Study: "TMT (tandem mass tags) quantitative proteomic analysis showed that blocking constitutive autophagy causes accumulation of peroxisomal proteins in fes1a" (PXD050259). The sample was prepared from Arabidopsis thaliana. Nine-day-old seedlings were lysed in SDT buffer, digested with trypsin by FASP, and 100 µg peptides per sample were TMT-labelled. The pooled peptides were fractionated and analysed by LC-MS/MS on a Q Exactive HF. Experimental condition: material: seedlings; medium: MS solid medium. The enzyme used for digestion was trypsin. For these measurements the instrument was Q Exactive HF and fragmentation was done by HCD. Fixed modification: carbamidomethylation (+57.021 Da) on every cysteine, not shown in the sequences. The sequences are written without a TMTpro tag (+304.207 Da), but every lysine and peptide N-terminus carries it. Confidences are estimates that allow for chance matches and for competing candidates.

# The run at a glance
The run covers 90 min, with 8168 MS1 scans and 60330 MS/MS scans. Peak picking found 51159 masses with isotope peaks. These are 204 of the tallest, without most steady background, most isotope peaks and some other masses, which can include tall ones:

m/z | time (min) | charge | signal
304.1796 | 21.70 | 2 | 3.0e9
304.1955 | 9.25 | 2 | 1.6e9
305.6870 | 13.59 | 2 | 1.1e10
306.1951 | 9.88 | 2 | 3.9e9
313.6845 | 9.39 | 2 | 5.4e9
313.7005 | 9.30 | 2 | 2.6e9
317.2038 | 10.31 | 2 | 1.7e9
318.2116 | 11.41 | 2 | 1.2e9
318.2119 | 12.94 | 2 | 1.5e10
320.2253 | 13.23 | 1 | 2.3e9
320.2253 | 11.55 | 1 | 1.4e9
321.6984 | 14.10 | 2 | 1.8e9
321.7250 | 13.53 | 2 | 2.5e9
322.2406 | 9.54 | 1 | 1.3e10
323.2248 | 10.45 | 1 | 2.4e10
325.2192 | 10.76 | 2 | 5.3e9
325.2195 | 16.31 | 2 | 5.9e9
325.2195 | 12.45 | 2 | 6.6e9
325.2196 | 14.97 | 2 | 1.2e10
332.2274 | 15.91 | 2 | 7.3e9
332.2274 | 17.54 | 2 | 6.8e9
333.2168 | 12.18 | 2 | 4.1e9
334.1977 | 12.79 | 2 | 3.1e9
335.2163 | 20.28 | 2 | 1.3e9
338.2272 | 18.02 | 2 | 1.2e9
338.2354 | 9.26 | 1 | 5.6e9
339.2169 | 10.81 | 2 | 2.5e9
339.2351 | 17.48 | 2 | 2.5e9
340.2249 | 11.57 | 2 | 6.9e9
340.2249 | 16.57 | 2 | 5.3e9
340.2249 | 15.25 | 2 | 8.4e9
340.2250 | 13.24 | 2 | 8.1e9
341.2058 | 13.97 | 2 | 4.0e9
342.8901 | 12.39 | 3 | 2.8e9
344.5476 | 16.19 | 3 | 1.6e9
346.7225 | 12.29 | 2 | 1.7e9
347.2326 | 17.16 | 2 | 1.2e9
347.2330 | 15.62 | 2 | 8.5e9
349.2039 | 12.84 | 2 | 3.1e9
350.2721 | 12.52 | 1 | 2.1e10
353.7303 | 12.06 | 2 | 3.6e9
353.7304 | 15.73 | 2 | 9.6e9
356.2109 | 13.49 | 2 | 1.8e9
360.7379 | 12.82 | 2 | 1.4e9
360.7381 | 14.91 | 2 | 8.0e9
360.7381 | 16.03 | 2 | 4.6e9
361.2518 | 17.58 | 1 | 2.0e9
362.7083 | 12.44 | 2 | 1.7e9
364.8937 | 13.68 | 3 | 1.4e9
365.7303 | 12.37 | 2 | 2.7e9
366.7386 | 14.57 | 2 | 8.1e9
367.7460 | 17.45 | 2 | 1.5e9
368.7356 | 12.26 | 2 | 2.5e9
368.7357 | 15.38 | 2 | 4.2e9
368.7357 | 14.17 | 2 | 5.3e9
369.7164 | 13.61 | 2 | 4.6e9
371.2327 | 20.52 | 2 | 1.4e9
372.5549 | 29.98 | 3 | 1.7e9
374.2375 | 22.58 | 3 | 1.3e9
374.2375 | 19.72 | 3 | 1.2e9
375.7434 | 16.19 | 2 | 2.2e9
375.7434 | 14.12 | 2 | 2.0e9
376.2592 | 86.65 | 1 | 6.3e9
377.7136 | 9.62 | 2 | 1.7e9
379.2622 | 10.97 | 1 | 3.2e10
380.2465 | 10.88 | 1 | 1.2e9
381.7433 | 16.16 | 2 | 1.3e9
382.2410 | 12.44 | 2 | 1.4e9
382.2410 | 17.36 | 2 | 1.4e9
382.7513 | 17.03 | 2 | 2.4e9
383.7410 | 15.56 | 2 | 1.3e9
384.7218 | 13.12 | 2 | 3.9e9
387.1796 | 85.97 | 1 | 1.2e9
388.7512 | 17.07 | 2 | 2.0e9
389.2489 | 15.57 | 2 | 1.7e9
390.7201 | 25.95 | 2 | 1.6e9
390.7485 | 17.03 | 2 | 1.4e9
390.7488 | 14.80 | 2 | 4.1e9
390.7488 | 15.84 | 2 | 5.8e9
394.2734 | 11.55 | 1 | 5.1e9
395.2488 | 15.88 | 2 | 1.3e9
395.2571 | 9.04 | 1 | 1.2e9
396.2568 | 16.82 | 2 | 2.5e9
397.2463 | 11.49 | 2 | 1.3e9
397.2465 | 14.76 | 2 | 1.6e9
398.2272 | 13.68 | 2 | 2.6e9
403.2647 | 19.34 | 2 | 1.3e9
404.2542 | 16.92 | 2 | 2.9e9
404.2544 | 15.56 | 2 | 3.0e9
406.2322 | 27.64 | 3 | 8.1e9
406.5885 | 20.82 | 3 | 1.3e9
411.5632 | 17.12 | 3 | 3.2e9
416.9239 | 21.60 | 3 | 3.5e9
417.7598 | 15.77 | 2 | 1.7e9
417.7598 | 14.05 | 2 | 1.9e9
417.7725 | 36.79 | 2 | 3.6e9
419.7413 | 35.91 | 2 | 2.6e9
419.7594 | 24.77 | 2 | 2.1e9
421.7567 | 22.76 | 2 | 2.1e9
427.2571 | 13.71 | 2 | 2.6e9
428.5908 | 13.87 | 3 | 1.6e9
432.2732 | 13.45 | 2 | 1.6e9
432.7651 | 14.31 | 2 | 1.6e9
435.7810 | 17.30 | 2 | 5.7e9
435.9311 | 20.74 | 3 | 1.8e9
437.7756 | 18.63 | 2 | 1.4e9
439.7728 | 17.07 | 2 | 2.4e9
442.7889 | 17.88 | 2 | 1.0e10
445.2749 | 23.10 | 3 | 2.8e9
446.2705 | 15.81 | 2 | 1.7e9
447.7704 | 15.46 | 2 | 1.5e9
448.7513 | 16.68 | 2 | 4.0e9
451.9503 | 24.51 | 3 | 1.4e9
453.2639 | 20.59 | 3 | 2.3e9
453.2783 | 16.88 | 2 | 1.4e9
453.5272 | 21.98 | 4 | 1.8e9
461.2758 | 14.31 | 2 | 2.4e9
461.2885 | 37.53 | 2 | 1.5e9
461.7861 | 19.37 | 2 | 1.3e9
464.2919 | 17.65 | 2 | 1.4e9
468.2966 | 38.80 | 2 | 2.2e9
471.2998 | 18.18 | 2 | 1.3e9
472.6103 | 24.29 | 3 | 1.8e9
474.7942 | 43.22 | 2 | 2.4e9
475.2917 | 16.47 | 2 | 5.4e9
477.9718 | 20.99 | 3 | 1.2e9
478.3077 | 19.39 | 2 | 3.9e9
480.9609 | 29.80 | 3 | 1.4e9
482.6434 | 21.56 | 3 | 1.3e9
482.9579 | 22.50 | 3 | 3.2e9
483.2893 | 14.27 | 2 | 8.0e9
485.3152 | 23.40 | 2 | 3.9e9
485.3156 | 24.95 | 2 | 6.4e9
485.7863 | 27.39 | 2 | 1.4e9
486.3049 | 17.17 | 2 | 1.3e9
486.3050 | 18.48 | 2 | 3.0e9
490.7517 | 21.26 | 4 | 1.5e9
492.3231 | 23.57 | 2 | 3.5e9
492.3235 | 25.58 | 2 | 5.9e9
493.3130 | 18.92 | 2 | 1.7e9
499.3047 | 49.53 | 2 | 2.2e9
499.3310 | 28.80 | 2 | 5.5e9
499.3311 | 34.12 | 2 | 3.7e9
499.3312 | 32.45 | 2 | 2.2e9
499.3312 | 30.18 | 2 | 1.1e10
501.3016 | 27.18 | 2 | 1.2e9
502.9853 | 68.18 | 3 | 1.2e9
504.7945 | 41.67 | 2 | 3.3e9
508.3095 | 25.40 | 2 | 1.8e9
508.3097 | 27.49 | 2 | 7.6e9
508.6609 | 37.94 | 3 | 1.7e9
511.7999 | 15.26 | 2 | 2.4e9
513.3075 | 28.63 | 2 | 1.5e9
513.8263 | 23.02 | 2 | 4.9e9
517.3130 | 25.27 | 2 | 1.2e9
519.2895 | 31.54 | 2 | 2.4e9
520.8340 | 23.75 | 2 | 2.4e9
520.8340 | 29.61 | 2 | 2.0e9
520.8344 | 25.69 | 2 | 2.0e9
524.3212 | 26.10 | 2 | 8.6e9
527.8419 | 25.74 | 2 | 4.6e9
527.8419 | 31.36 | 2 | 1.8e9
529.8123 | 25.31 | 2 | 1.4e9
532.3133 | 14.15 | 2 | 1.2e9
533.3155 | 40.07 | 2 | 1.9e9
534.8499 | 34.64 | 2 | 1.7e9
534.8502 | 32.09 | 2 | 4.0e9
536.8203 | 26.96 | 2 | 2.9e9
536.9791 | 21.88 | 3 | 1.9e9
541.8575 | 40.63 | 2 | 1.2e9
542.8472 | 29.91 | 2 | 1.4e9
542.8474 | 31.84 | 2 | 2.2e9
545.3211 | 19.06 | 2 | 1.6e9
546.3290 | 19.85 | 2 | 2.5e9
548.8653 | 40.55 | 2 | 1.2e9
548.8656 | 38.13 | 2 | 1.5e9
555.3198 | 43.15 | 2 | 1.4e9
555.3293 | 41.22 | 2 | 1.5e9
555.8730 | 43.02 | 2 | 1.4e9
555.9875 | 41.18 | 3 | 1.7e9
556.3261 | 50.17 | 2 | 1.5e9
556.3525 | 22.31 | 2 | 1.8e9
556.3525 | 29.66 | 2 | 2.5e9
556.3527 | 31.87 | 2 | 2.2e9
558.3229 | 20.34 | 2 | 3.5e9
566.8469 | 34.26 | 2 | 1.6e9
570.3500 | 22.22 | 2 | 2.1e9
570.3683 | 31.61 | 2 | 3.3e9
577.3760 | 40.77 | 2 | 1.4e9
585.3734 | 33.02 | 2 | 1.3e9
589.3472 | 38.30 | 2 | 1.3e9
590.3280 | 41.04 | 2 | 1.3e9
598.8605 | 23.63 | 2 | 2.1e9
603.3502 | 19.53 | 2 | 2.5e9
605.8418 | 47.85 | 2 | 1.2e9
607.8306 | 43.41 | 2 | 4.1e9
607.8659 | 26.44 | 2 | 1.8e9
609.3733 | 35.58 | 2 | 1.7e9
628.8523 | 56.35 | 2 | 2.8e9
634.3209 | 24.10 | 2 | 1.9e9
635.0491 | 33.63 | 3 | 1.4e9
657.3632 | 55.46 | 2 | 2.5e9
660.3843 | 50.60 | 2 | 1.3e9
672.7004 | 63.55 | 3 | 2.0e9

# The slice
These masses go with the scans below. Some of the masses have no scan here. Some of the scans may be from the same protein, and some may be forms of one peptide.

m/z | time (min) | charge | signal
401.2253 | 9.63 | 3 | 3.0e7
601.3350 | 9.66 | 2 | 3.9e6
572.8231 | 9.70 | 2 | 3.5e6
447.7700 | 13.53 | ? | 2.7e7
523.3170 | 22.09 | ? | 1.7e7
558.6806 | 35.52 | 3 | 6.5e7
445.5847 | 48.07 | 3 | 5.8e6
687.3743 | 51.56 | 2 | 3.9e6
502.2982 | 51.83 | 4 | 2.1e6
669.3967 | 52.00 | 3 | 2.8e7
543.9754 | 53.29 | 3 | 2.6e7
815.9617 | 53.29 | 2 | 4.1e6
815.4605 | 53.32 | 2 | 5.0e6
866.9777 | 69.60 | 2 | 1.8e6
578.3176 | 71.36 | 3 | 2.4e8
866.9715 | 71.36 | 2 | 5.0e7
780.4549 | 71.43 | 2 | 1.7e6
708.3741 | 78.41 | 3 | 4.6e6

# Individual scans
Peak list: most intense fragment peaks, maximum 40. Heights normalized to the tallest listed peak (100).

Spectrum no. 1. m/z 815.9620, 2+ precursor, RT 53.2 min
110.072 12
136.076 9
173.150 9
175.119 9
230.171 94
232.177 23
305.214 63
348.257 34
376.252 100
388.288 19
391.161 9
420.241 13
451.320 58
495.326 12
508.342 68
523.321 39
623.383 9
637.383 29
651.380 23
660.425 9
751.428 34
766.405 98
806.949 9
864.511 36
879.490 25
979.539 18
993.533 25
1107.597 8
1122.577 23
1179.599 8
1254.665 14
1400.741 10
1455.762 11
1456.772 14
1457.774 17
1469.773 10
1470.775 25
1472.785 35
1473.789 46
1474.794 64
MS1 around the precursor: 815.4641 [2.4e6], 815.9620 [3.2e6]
Assignment: AFQDLNEGK selected as M+1, 0.99
Source protein: GroES-like zinc-binding alcohol dehydrogenase family protein (HER2, F4KAS6)
Identified fragments:
110.072 12 none
136.076 9 none
173.150 9 none
175.119 9 none
230.171 94 none
232.177 23 none
305.214 63 tag ion
348.257 34 a1
376.252 100 b1
388.288 19 none
391.161 9 int(FQD)
420.241 13 none
451.320 58 y1
495.326 12 a2
508.342 68 y2
523.321 39 b2
623.383 9 a3
637.383 29 y3
651.380 23 b3
660.425 9 none
751.428 34 y4
766.405 98 b4
806.949 9 precursor-NH3^2
864.511 36 y5
879.490 25 b5
979.539 18 y6
993.533 25 b6
1107.597 8 y7
1122.577 23 b7
1179.599 8 b8
1254.665 14 y8
1400.741 10 none
1455.762 11 none
1456.772 14 none
1457.774 17 none
1469.773 10 none
1470.775 25 none
1472.785 35 none
1473.789 46 none
1474.794 64 none

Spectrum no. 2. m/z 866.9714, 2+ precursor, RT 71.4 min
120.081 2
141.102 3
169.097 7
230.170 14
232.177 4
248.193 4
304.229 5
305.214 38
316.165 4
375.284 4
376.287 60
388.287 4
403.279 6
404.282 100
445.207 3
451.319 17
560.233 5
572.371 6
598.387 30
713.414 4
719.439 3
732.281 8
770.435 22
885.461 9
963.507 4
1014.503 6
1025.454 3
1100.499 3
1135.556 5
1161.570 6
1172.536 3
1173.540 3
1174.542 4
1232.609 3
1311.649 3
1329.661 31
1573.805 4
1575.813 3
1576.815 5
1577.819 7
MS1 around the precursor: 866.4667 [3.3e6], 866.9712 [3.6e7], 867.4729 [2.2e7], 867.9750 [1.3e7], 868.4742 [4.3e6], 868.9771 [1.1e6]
Assignment: VPAFEDGDFK, 0.99
Source protein: Glutathione S-transferase F6 (GSTF6, P42760) (or a close relative)
Identified fragments:
120.081 2 immonium F
141.102 3 int(PA-CO)
169.097 7 int(PA)
230.170 14 none
232.177 4 none
248.193 4 none
304.229 5 none
305.214 38 tag ion
316.165 4 int(PAF)
375.284 4 none
376.287 60 a1
388.287 4 none
403.279 6 none
404.282 100 b1
445.207 3 int(PAFE)
451.319 17 y1
560.233 5 int(PAFED)
572.371 6 b3
598.387 30 y2
713.414 4 y3
719.439 3 b4
732.281 8 none
770.435 22 y4
885.461 9 y5
963.507 4 b6
1014.503 6 y6
1025.454 3 none
1100.499 3 none
1135.556 5 b8
1161.570 6 y7
1172.536 3 none
1173.540 3 none
1174.542 4 none
1232.609 3 y8
1311.649 3 y9-H2O
1329.661 31 y9
1573.805 4 none
1575.813 3 none
1576.815 5 none
1577.819 7 none

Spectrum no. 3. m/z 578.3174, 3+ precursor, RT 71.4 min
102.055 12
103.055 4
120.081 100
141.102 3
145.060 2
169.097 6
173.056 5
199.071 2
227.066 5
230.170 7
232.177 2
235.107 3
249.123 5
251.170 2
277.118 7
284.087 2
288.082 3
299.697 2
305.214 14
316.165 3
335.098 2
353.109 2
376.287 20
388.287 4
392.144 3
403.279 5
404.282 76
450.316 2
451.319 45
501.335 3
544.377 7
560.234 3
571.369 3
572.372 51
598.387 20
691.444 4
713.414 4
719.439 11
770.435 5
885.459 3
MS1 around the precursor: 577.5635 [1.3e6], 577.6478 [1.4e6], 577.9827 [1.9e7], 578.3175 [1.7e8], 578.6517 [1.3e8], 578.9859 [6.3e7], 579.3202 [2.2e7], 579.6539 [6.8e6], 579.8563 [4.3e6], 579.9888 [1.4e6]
The same neutral mass as scan 2, in a different charge state and at about the same time. The peaks in common include scan 2's b1, b3, b4, y1, y2, y3, y4 and y5.
Assignment: VPAFEDGDFK, 0.99
Source protein: Glutathione S-transferase F6 (GSTF6, P42760) (or a close relative)
Identified fragments:
102.055 12 immonium E
103.055 4 none
120.081 100 immonium F
141.102 3 int(PA-CO)
145.060 2 int(DG-CO)
169.097 6 int(PA)
173.056 5 int(DG)
199.071 2 none
227.066 5 none
230.170 7 none
232.177 2 none
235.107 3 none
249.123 5 int(FE-CO)
251.170 2 none
277.118 7 int(FE)
284.087 2 none
288.082 3 int(DGD)
299.697 2 y2^2
305.214 14 tag ion
316.165 3 int(PAF)
335.098 2 none
353.109 2 none
376.287 20 a1
388.287 4 none
392.144 3 int(FED)
403.279 5 none
404.282 76 b1
450.316 2 none
451.319 45 y1
501.335 3 b2
544.377 7 a3
560.234 3 int(PAFED)
571.369 3 none
572.372 51 b3
598.387 20 y2
691.444 4 a4
713.414 4 y3
719.439 11 b4
770.435 5 y4
885.459 3 y5

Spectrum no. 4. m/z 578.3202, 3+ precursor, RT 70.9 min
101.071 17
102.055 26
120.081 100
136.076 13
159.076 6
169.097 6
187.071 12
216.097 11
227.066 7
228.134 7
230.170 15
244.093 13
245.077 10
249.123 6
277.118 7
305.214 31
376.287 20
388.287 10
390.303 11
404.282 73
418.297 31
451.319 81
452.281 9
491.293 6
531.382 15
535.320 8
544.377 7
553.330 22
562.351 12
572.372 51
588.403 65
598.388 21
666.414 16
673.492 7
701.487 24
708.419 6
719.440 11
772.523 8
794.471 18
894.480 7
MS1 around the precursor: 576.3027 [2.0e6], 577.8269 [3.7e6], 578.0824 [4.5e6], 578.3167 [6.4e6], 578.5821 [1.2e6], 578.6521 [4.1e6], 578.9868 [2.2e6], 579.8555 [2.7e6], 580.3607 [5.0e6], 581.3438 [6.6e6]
The same precursor as scan 3. Shared peaks include scan 3's b1, b3, b4, y1 and y2.
Assignment: VPAFEDGDFK, 0.99
Source protein: Glutathione S-transferase F6 (GSTF6, P42760) (or a close relative)
Identified fragments:
101.071 17 none
102.055 26 immonium E
120.081 100 immonium F
136.076 13 none
159.076 6 none
169.097 6 int(PA)
187.071 12 none
216.097 11 none
227.066 7 int(ED-H2O)
228.134 7 none
230.170 15 none
244.093 13 none
245.077 10 int(ED)
249.123 6 int(FE-CO)
277.118 7 int(FE)
305.214 31 tag ion
376.287 20 a1
388.287 10 none
390.303 11 none
404.282 73 b1
418.297 31 none
451.319 81 y1
452.281 9 none
491.293 6 none
531.382 15 none
535.320 8 none
544.377 7 a3
553.330 22 none
562.351 12 none
572.372 51 b3
588.403 65 none
598.388 21 y2
666.414 16 none
673.492 7 none
701.487 24 none
708.419 6 none
719.440 11 b4
772.523 8 none
794.471 18 none
894.480 7 none
Probable second peptide in the scan: LIGLAGETNIQGEEQK [z=4] - b2 531.38, b3 588.40, b4 701.49, y3 708.42, b5 772.52, y5 894.48

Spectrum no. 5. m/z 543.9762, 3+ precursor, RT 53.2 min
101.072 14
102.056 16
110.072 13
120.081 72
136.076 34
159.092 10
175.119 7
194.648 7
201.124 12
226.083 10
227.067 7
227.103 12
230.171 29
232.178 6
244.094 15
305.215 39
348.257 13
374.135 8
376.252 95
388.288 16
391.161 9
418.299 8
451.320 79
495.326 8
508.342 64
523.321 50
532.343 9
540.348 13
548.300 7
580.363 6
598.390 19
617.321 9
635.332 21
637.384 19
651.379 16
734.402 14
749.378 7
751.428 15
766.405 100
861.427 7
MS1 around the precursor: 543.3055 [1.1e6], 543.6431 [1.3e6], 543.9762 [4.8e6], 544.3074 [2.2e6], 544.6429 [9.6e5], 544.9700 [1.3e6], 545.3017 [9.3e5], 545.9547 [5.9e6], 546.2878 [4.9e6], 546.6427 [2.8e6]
Assignment: AFQDLNEGK, 0.99
Source protein: GroES-like zinc-binding alcohol dehydrogenase family protein (HER2, F4KAS6)
Identified fragments:
101.072 14 immonium Q
102.056 16 immonium E
110.072 13 none
120.081 72 immonium F
136.076 34 none
159.092 10 none
175.119 7 none
194.648 7 none
201.124 12 none
226.083 10 none
227.067 7 none
227.103 12 none
230.171 29 none
232.178 6 none
244.094 15 int(QD)
305.215 39 tag ion
348.257 13 a1
374.135 8 none
376.252 95 b1
388.288 16 none
391.161 9 int(FQD)
418.299 8 none
451.320 79 y1
495.326 8 a2
508.342 64 y2
523.321 50 b2
532.343 9 none
540.348 13 none
548.300 7 none
580.363 6 none
598.390 19 none
617.321 9 none
635.332 21 none
637.384 19 y3
651.379 16 b3
734.402 14 y4-NH3
749.378 7 b4-NH3
751.428 15 y4
766.405 100 b4
861.427 7 none

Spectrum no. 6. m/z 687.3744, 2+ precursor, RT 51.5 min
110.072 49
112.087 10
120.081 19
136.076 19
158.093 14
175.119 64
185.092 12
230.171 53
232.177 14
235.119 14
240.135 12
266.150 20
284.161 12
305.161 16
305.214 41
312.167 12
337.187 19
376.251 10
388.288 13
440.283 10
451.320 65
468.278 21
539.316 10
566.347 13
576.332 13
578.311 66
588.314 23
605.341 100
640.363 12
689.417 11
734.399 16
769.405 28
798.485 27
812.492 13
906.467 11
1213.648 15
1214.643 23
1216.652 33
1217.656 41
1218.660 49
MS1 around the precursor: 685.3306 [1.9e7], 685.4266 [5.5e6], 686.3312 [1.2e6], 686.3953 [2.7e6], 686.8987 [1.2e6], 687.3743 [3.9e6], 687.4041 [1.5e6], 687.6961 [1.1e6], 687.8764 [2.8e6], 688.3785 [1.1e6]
Assignment: YATEPSVFR, 0.99
Source protein: Histone H2A deubiquitinase (DUF3755) (At3g07565, F4JEH7)
Identified fragments:
110.072 49 none
112.087 10 immonium R-NH3
120.081 19 immonium F
136.076 19 immonium Y
158.093 14 y1-NH3
175.119 64 y1
185.092 12 none
230.171 53 none
232.177 14 none
235.119 14 none
240.135 12 none
266.150 20 int(PSV-H2O)
284.161 12 int(PSV)
305.161 16 y2-NH3
305.214 41 tag ion
312.167 12 none
337.187 19 none
376.251 10 none
388.288 13 none
440.283 10 a1
451.320 65 none
468.278 21 b1
539.316 10 b2
566.347 13 none
576.332 13 none
578.311 66 none
588.314 23 y5-NH3
605.341 100 y5
640.363 12 b3
689.417 11 none
734.399 16 none
769.405 28 b4
798.485 27 none
812.492 13 none
906.467 11 y8
1213.648 15 none
1214.643 23 none
1216.652 33 none
1217.656 41 none
1218.660 49 none

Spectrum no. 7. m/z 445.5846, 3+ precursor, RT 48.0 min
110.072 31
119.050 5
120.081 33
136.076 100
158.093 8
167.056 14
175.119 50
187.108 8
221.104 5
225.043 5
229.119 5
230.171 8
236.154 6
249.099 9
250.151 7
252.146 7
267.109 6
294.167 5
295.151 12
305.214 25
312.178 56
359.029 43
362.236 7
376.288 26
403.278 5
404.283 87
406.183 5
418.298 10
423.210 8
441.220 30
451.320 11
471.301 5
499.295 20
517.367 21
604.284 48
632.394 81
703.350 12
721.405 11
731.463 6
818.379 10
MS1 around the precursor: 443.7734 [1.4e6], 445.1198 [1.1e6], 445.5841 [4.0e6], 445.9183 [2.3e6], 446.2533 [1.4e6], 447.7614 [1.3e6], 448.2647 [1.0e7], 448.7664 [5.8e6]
Assignment: VLDVYEHR, 0.99
Source protein: Glutathione S-transferase F6 (GSTF6, P42760) (or a close relative)
Identified fragments:
110.072 31 immonium H
119.050 5 none
120.081 33 none
136.076 100 immonium Y
158.093 8 y1-NH3
167.056 14 none
175.119 50 y1
187.108 8 none
221.104 5 none
225.043 5 none
229.119 5 int(LD)
230.171 8 none
236.154 6 none
249.099 9 int(EH-H2O)
250.151 7 none
252.146 7 none
267.109 6 int(EH)
294.167 5 y2-H2O
295.151 12 y2-NH3
305.214 25 tag ion
312.178 56 y2
359.029 43 none
362.236 7 none
376.288 26 a1
403.278 5 none
404.283 87 b1
406.183 5 none
418.298 10 none
423.210 8 y3-H2O
441.220 30 y3
451.320 11 none
471.301 5 none
499.295 20 none
517.367 21 b2
604.284 48 y4
632.394 81 b3
703.350 12 y5
721.405 11 none
731.463 6 b4
818.379 10 y6

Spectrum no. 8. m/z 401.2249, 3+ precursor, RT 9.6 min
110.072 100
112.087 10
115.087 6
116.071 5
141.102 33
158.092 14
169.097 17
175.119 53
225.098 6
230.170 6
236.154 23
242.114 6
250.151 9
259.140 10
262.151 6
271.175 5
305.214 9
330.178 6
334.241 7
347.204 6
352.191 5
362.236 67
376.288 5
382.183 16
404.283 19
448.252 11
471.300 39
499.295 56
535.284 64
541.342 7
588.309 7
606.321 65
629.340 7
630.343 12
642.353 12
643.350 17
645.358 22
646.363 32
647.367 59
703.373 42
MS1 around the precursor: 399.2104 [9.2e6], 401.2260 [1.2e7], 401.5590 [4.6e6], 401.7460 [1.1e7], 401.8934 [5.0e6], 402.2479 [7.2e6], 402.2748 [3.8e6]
Assignment: GHPASTATR, 0.99
Source protein: Glutathione S-transferase F6 (GSTF6, P42760) (or a close relative)
Identified fragments:
110.072 100 immonium H
112.087 10 immonium R-NH3
115.087 6 none
116.071 5 none
141.102 33 int(PA-CO)
158.092 14 y1-NH3
169.097 17 int(PA)
175.119 53 y1
225.098 6 none
230.170 6 none
236.154 23 none
242.114 6 none
250.151 9 b2^2
259.140 10 y2-NH3
262.151 6 none
271.175 5 none
305.214 9 tag ion
330.178 6 y3-NH3
334.241 7 a1
347.204 6 y3
352.191 5 y7^2
362.236 67 b1
376.288 5 none
382.183 16 none
404.283 19 none
448.252 11 y4
471.300 39 a2
499.295 56 b2
535.284 64 y5
541.342 7 none
588.309 7 y6-H2O
606.321 65 y6
629.340 7 none
630.343 12 none
642.353 12 none
643.350 17 none
645.358 22 none
646.363 32 none
647.367 59 none
703.373 42 y7

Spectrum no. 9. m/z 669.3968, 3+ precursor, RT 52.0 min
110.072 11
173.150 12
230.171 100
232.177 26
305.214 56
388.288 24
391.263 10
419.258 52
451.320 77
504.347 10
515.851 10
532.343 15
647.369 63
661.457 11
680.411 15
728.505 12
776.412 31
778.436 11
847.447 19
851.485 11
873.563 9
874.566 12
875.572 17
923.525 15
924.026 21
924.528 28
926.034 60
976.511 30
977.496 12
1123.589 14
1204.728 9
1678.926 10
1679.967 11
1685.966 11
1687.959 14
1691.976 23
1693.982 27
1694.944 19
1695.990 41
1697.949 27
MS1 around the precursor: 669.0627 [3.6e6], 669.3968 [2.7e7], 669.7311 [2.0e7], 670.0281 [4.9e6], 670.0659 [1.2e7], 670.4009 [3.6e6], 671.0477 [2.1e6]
Assignment: NLDEAEFKK, 0.99
Source protein: Gamma carbonic anhydrase 3, mitochondrial (GAMMACA3, Q94AU7)
Identified fragments:
110.072 11 none
173.150 12 none
230.171 100 none
232.177 26 none
305.214 56 tag ion
388.288 24 none
391.263 10 a1
419.258 52 b1
451.320 77 y1
504.347 10 a2
515.851 10 y3^2
532.343 15 b2
647.369 63 b3
661.457 11 none
680.411 15 y6^2
728.505 12 none
776.412 31 b4
778.436 11 b8^2
847.447 19 b5
851.485 11 none
873.563 9 none
874.566 12 none
875.572 17 none
923.525 15 none
924.026 21 none
924.528 28 none
926.034 60 none
976.511 30 none
977.496 12 none
1123.589 14 none
1204.728 9 none
1678.926 10 none
1679.967 11 none
1685.966 11 none
1687.959 14 none
1691.976 23 none
1693.982 27 none
1694.944 19 none
1695.990 41 none
1697.949 27 none

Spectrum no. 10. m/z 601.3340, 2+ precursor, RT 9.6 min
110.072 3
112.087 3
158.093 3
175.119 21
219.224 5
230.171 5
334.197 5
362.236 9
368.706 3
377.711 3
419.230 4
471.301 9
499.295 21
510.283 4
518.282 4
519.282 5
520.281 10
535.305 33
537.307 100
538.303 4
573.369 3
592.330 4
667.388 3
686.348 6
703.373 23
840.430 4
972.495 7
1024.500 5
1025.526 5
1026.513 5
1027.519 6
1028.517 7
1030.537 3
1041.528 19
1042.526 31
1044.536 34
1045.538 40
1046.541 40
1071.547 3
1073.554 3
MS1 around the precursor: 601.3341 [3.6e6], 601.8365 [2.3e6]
The same neutral mass as scan 8, at another charge and at about the same time. The peaks in common include that scan's b1, b2, y1 and y7.
Assignment: GHPASTATR, 0.99
Source protein: Glutathione S-transferase F6 (GSTF6, P42760) (or a close relative)
Identified fragments:
110.072 3 immonium H
112.087 3 immonium R-NH3
158.093 3 y1-NH3
175.119 21 y1
219.224 5 none
230.171 5 none
334.197 5 b4^2
362.236 9 b1
368.706 3 b5-H2O^2
377.711 3 b5^2
419.230 4 b6-H2O^2
471.301 9 a2
499.295 21 b2
510.283 4 none
518.282 4 none
519.282 5 none
520.281 10 none
535.305 33 none
537.307 100 none
538.303 4 none
573.369 3 none
592.330 4 precursor-H2O^2
667.388 3 b4
686.348 6 y7-NH3
703.373 23 y7
840.430 4 y8
972.495 7 none
1024.500 5 none
1025.526 5 none
1026.513 5 none
1027.519 6 none
1028.517 7 none
1030.537 3 none
1041.528 19 none
1042.526 31 none
1044.536 34 none
1045.538 40 none
1046.541 40 none
1071.547 3 none
1073.554 3 none

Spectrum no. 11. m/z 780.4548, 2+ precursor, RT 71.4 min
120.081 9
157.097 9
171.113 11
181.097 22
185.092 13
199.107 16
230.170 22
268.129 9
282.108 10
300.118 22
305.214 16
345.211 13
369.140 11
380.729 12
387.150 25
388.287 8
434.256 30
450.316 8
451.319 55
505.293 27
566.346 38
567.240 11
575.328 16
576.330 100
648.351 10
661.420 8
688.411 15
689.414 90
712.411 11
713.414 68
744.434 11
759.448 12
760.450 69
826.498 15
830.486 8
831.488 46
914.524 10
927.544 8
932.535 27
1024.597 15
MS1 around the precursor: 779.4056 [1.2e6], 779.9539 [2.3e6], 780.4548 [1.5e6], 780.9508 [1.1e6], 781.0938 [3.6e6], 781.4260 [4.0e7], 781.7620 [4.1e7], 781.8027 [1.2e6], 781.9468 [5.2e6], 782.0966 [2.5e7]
Assignment: none found
Seems to contain ions of: EAALAATPSDSPTIFDK [z=3] - y1 451.32, b2 505.29, y2 566.35, b3 576.33, b4 689.41, y3 713.41, b5 760.45, y4 826.50, b6 831.49, y5 927.54, b7 932.54, y6 1024.60

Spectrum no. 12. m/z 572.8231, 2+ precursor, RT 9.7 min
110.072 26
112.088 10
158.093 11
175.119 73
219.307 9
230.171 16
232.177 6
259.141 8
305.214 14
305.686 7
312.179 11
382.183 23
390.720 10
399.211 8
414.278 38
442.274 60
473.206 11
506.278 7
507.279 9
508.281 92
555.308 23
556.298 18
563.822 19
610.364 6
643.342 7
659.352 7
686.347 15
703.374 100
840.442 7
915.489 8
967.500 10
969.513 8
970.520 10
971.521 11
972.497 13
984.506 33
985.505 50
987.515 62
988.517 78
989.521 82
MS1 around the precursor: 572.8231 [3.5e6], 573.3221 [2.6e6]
Assignment: not identified

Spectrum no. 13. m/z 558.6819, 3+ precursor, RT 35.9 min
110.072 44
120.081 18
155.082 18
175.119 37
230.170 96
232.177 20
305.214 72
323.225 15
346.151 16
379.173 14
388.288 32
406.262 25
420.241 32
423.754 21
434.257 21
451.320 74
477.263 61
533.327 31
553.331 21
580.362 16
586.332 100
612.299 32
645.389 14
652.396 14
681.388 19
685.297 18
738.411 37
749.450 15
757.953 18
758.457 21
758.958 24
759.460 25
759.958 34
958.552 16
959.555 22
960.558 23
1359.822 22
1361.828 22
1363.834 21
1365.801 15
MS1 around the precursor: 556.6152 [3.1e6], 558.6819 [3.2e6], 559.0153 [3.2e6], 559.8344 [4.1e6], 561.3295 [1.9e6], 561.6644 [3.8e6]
Assignment: unknown

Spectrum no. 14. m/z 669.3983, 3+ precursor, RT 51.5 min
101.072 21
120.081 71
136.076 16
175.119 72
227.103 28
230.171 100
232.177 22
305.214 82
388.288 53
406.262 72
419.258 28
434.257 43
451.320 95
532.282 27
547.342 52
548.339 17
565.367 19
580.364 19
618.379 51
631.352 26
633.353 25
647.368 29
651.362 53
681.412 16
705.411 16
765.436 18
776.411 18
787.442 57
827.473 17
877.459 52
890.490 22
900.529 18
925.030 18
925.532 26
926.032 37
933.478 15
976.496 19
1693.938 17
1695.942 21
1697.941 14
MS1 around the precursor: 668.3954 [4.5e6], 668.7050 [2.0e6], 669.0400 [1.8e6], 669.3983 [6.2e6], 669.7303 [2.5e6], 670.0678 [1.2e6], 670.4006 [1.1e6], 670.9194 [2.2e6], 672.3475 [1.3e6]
The same precursor as scan 9. Shared peaks include scan 9's b1, b3, b4 and y1.
Assignment: NLDEAEFKK, 0.99
Source protein: Gamma carbonic anhydrase 3, mitochondrial (GAMMACA3, Q94AU7)
Identified fragments:
101.072 21 none
120.081 71 immonium F
136.076 16 none
175.119 72 none
227.103 28 none
230.171 100 none
232.177 22 none
305.214 82 tag ion
388.288 53 none
406.262 72 none
419.258 28 b1
434.257 43 none
451.320 95 y1
532.282 27 none
547.342 52 none
548.339 17 none
565.367 19 none
580.364 19 none
618.379 51 none
631.352 26 none
633.353 25 none
647.368 29 b3
651.362 53 none
681.412 16 none
705.411 16 none
765.436 18 none
776.411 18 b4
787.442 57 none
827.473 17 none
877.459 52 none
890.490 22 none
900.529 18 none
925.030 18 none
925.532 26 none
926.032 37 none
933.478 15 none
976.496 19 b6
1693.938 17 none
1695.942 21 none
1697.941 14 none
Probable second peptide in the scan: TASSPEVQIGVVGAGTAR [z=3] - y1 175.12, y6 532.28, y7 631.35, b4 651.36, y9 787.44, b6 877.46, y10 900.53

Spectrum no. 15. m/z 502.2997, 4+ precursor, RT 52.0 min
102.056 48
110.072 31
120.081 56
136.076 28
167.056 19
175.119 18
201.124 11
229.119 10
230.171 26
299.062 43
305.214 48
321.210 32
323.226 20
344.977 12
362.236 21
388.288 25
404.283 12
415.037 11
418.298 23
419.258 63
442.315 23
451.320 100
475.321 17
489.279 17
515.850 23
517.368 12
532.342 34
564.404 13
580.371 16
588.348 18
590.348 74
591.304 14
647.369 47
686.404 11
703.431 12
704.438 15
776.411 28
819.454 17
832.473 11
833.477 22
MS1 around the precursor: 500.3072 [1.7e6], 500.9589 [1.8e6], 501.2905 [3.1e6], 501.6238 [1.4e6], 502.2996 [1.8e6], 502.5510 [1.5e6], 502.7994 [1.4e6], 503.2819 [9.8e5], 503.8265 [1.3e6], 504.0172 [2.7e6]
Same neutral mass as scan 9, in a different charge state and at about the same time. Shared peaks include scan 9's b1, b2, b3, b4, y1 and y3^2.
Assignment: NLDEAEFKK, 0.99
Source protein: Gamma carbonic anhydrase 3, mitochondrial (GAMMACA3, Q94AU7)
Identified fragments:
102.056 48 immonium E
110.072 31 none
120.081 56 immonium F
136.076 28 none
167.056 19 none
175.119 18 none
201.124 11 none
229.119 10 none
230.171 26 none
299.062 43 none
305.214 48 tag ion
321.210 32 none
323.226 20 none
344.977 12 none
362.236 21 none
388.288 25 none
404.283 12 none
415.037 11 none
418.298 23 none
419.258 63 b1
442.315 23 y2^2
451.320 100 y1
475.321 17 none
489.279 17 none
515.850 23 y3^2
517.368 12 none
532.342 34 b2
564.404 13 none
580.371 16 y4^2
588.348 18 none
590.348 74 none
591.304 14 none
647.369 47 b3
686.404 11 none
703.431 12 none
704.438 15 none
776.411 28 b4
819.454 17 none
832.473 11 none
833.477 22 none

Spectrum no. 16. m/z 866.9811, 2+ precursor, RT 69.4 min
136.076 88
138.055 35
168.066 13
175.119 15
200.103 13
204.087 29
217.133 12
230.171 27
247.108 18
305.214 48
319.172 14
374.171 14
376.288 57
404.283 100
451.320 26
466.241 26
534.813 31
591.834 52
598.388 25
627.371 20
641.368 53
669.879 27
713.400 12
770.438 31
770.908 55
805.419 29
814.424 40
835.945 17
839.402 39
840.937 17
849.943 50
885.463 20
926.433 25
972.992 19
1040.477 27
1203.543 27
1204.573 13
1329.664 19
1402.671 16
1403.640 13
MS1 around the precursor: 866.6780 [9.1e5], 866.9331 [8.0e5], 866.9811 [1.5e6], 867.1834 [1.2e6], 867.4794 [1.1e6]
The same neutral mass as scan 4, at another charge, but 2 min earlier. The peaks in common include that scan's b1, y1 and y2.
Assignment: VPAFEDGDFK, 0.90
Source protein: Glutathione S-transferase F6 (GSTF6, P42760) (or a close relative)
Identified fragments:
136.076 88 none
138.055 35 none
168.066 13 none
175.119 15 none
200.103 13 none
204.087 29 none
217.133 12 none
230.171 27 none
247.108 18 none
305.214 48 tag ion
319.172 14 none
374.171 14 none
376.288 57 a1
404.283 100 b1
451.320 26 y1
466.241 26 none
534.813 31 none
591.834 52 none
598.388 25 y2
627.371 20 none
641.368 53 none
669.879 27 none
713.400 12 none
770.438 31 y4
770.908 55 none
805.419 29 none
814.424 40 none
835.945 17 none
839.402 39 none
840.937 17 none
849.943 50 none
885.463 20 y5
926.433 25 none
972.992 19 none
1040.477 27 none
1203.543 27 none
1204.573 13 none
1329.664 19 y9
1402.671 16 none
1403.640 13 none

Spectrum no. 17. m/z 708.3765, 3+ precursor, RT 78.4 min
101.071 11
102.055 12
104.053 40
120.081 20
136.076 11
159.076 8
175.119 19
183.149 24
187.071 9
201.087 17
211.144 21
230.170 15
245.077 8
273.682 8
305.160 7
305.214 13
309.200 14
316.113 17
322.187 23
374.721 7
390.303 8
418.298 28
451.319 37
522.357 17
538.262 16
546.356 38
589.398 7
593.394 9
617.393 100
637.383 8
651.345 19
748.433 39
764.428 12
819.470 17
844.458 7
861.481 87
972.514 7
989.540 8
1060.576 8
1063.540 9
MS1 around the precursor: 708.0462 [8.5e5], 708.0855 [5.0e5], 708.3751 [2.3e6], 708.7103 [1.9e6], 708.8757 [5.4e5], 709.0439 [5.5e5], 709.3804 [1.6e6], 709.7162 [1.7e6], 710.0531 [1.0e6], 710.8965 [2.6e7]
Assignment: IQAMAEDAQPLLSEFR, 0.99
Source protein: Protein TRIGALACTOSYLDIACYLGLYCEROL 2, chloroplastic (TGD2, Q9LTR2)
Identified fragments:
101.071 11 immonium Q
102.055 12 immonium E
104.053 40 immonium M
120.081 20 immonium F
136.076 11 none
159.076 8 int(DA-CO)
175.119 19 y1
183.149 24 int(PL-CO)
187.071 9 int(DA)
201.087 17 int(AE)
211.144 21 int(PL)
230.170 15 none
245.077 8 int(ED)
273.682 8 none
305.160 7 y2-NH3
305.214 13 tag ion
309.200 14 none
316.113 17 int(AED)
322.187 23 y2
374.721 7 none
390.303 8 a1
418.298 28 b1
451.319 37 none
522.357 17 none
538.262 16 y4
546.356 38 b2
589.398 7 a3
593.394 9 none
617.393 100 b3
637.383 8 none
651.345 19 y5
748.433 39 b4
764.428 12 y6
819.470 17 b5
844.458 7 y7-NH3
861.481 87 y7
972.514 7 y8-NH3
989.540 8 y8
1060.576 8 y9
1063.540 9 b7

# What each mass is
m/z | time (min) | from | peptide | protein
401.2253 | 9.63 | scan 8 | GHPASTATR | GSTF6 (or a close relative)
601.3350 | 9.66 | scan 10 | GHPASTATR | GSTF6 (or a close relative)
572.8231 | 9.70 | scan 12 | unlabelled | -
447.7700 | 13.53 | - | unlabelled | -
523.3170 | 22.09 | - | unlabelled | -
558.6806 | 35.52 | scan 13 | unlabelled | -
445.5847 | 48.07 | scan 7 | VLDVYEHR | GSTF6 (or a close relative)
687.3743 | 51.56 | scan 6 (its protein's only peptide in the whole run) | YATEPSVFR | Histone H2A deubiquitinase (DUF3755) (F4JEH7) (rests on one peptide)
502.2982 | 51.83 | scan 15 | NLDEAEFKK | GAMMACA3
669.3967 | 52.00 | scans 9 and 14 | NLDEAEFKK | GAMMACA3
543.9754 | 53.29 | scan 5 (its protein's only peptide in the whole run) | AFQDLNEGK | HER2 (rests on one peptide)
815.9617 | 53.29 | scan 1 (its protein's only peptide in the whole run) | AFQDLNEGK selected as M+1 | HER2 (rests on one peptide)
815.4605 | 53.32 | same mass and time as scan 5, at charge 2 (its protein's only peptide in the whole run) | AFQDLNEGK | HER2 (rests on one peptide)
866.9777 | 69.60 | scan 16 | VPAFEDGDFK | GSTF6 (or a close relative)
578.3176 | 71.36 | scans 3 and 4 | VPAFEDGDFK | GSTF6 (or a close relative)
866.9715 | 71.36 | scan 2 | VPAFEDGDFK | GSTF6 (or a close relative)
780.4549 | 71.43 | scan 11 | unlabelled | -
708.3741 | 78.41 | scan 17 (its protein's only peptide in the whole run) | IQAMAEDAQPLLSEFR | TGD2 (rests on one peptide)

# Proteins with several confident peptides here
- Scans 2, 3, 4, 7, 8, 10 and 16: 3 peptides of Glutathione S-transferase F6 (GSTF6, P42760). These scans cover residues 8-16, 55-64 and 143-150 of its 208 residues. Each could also come from a close relative.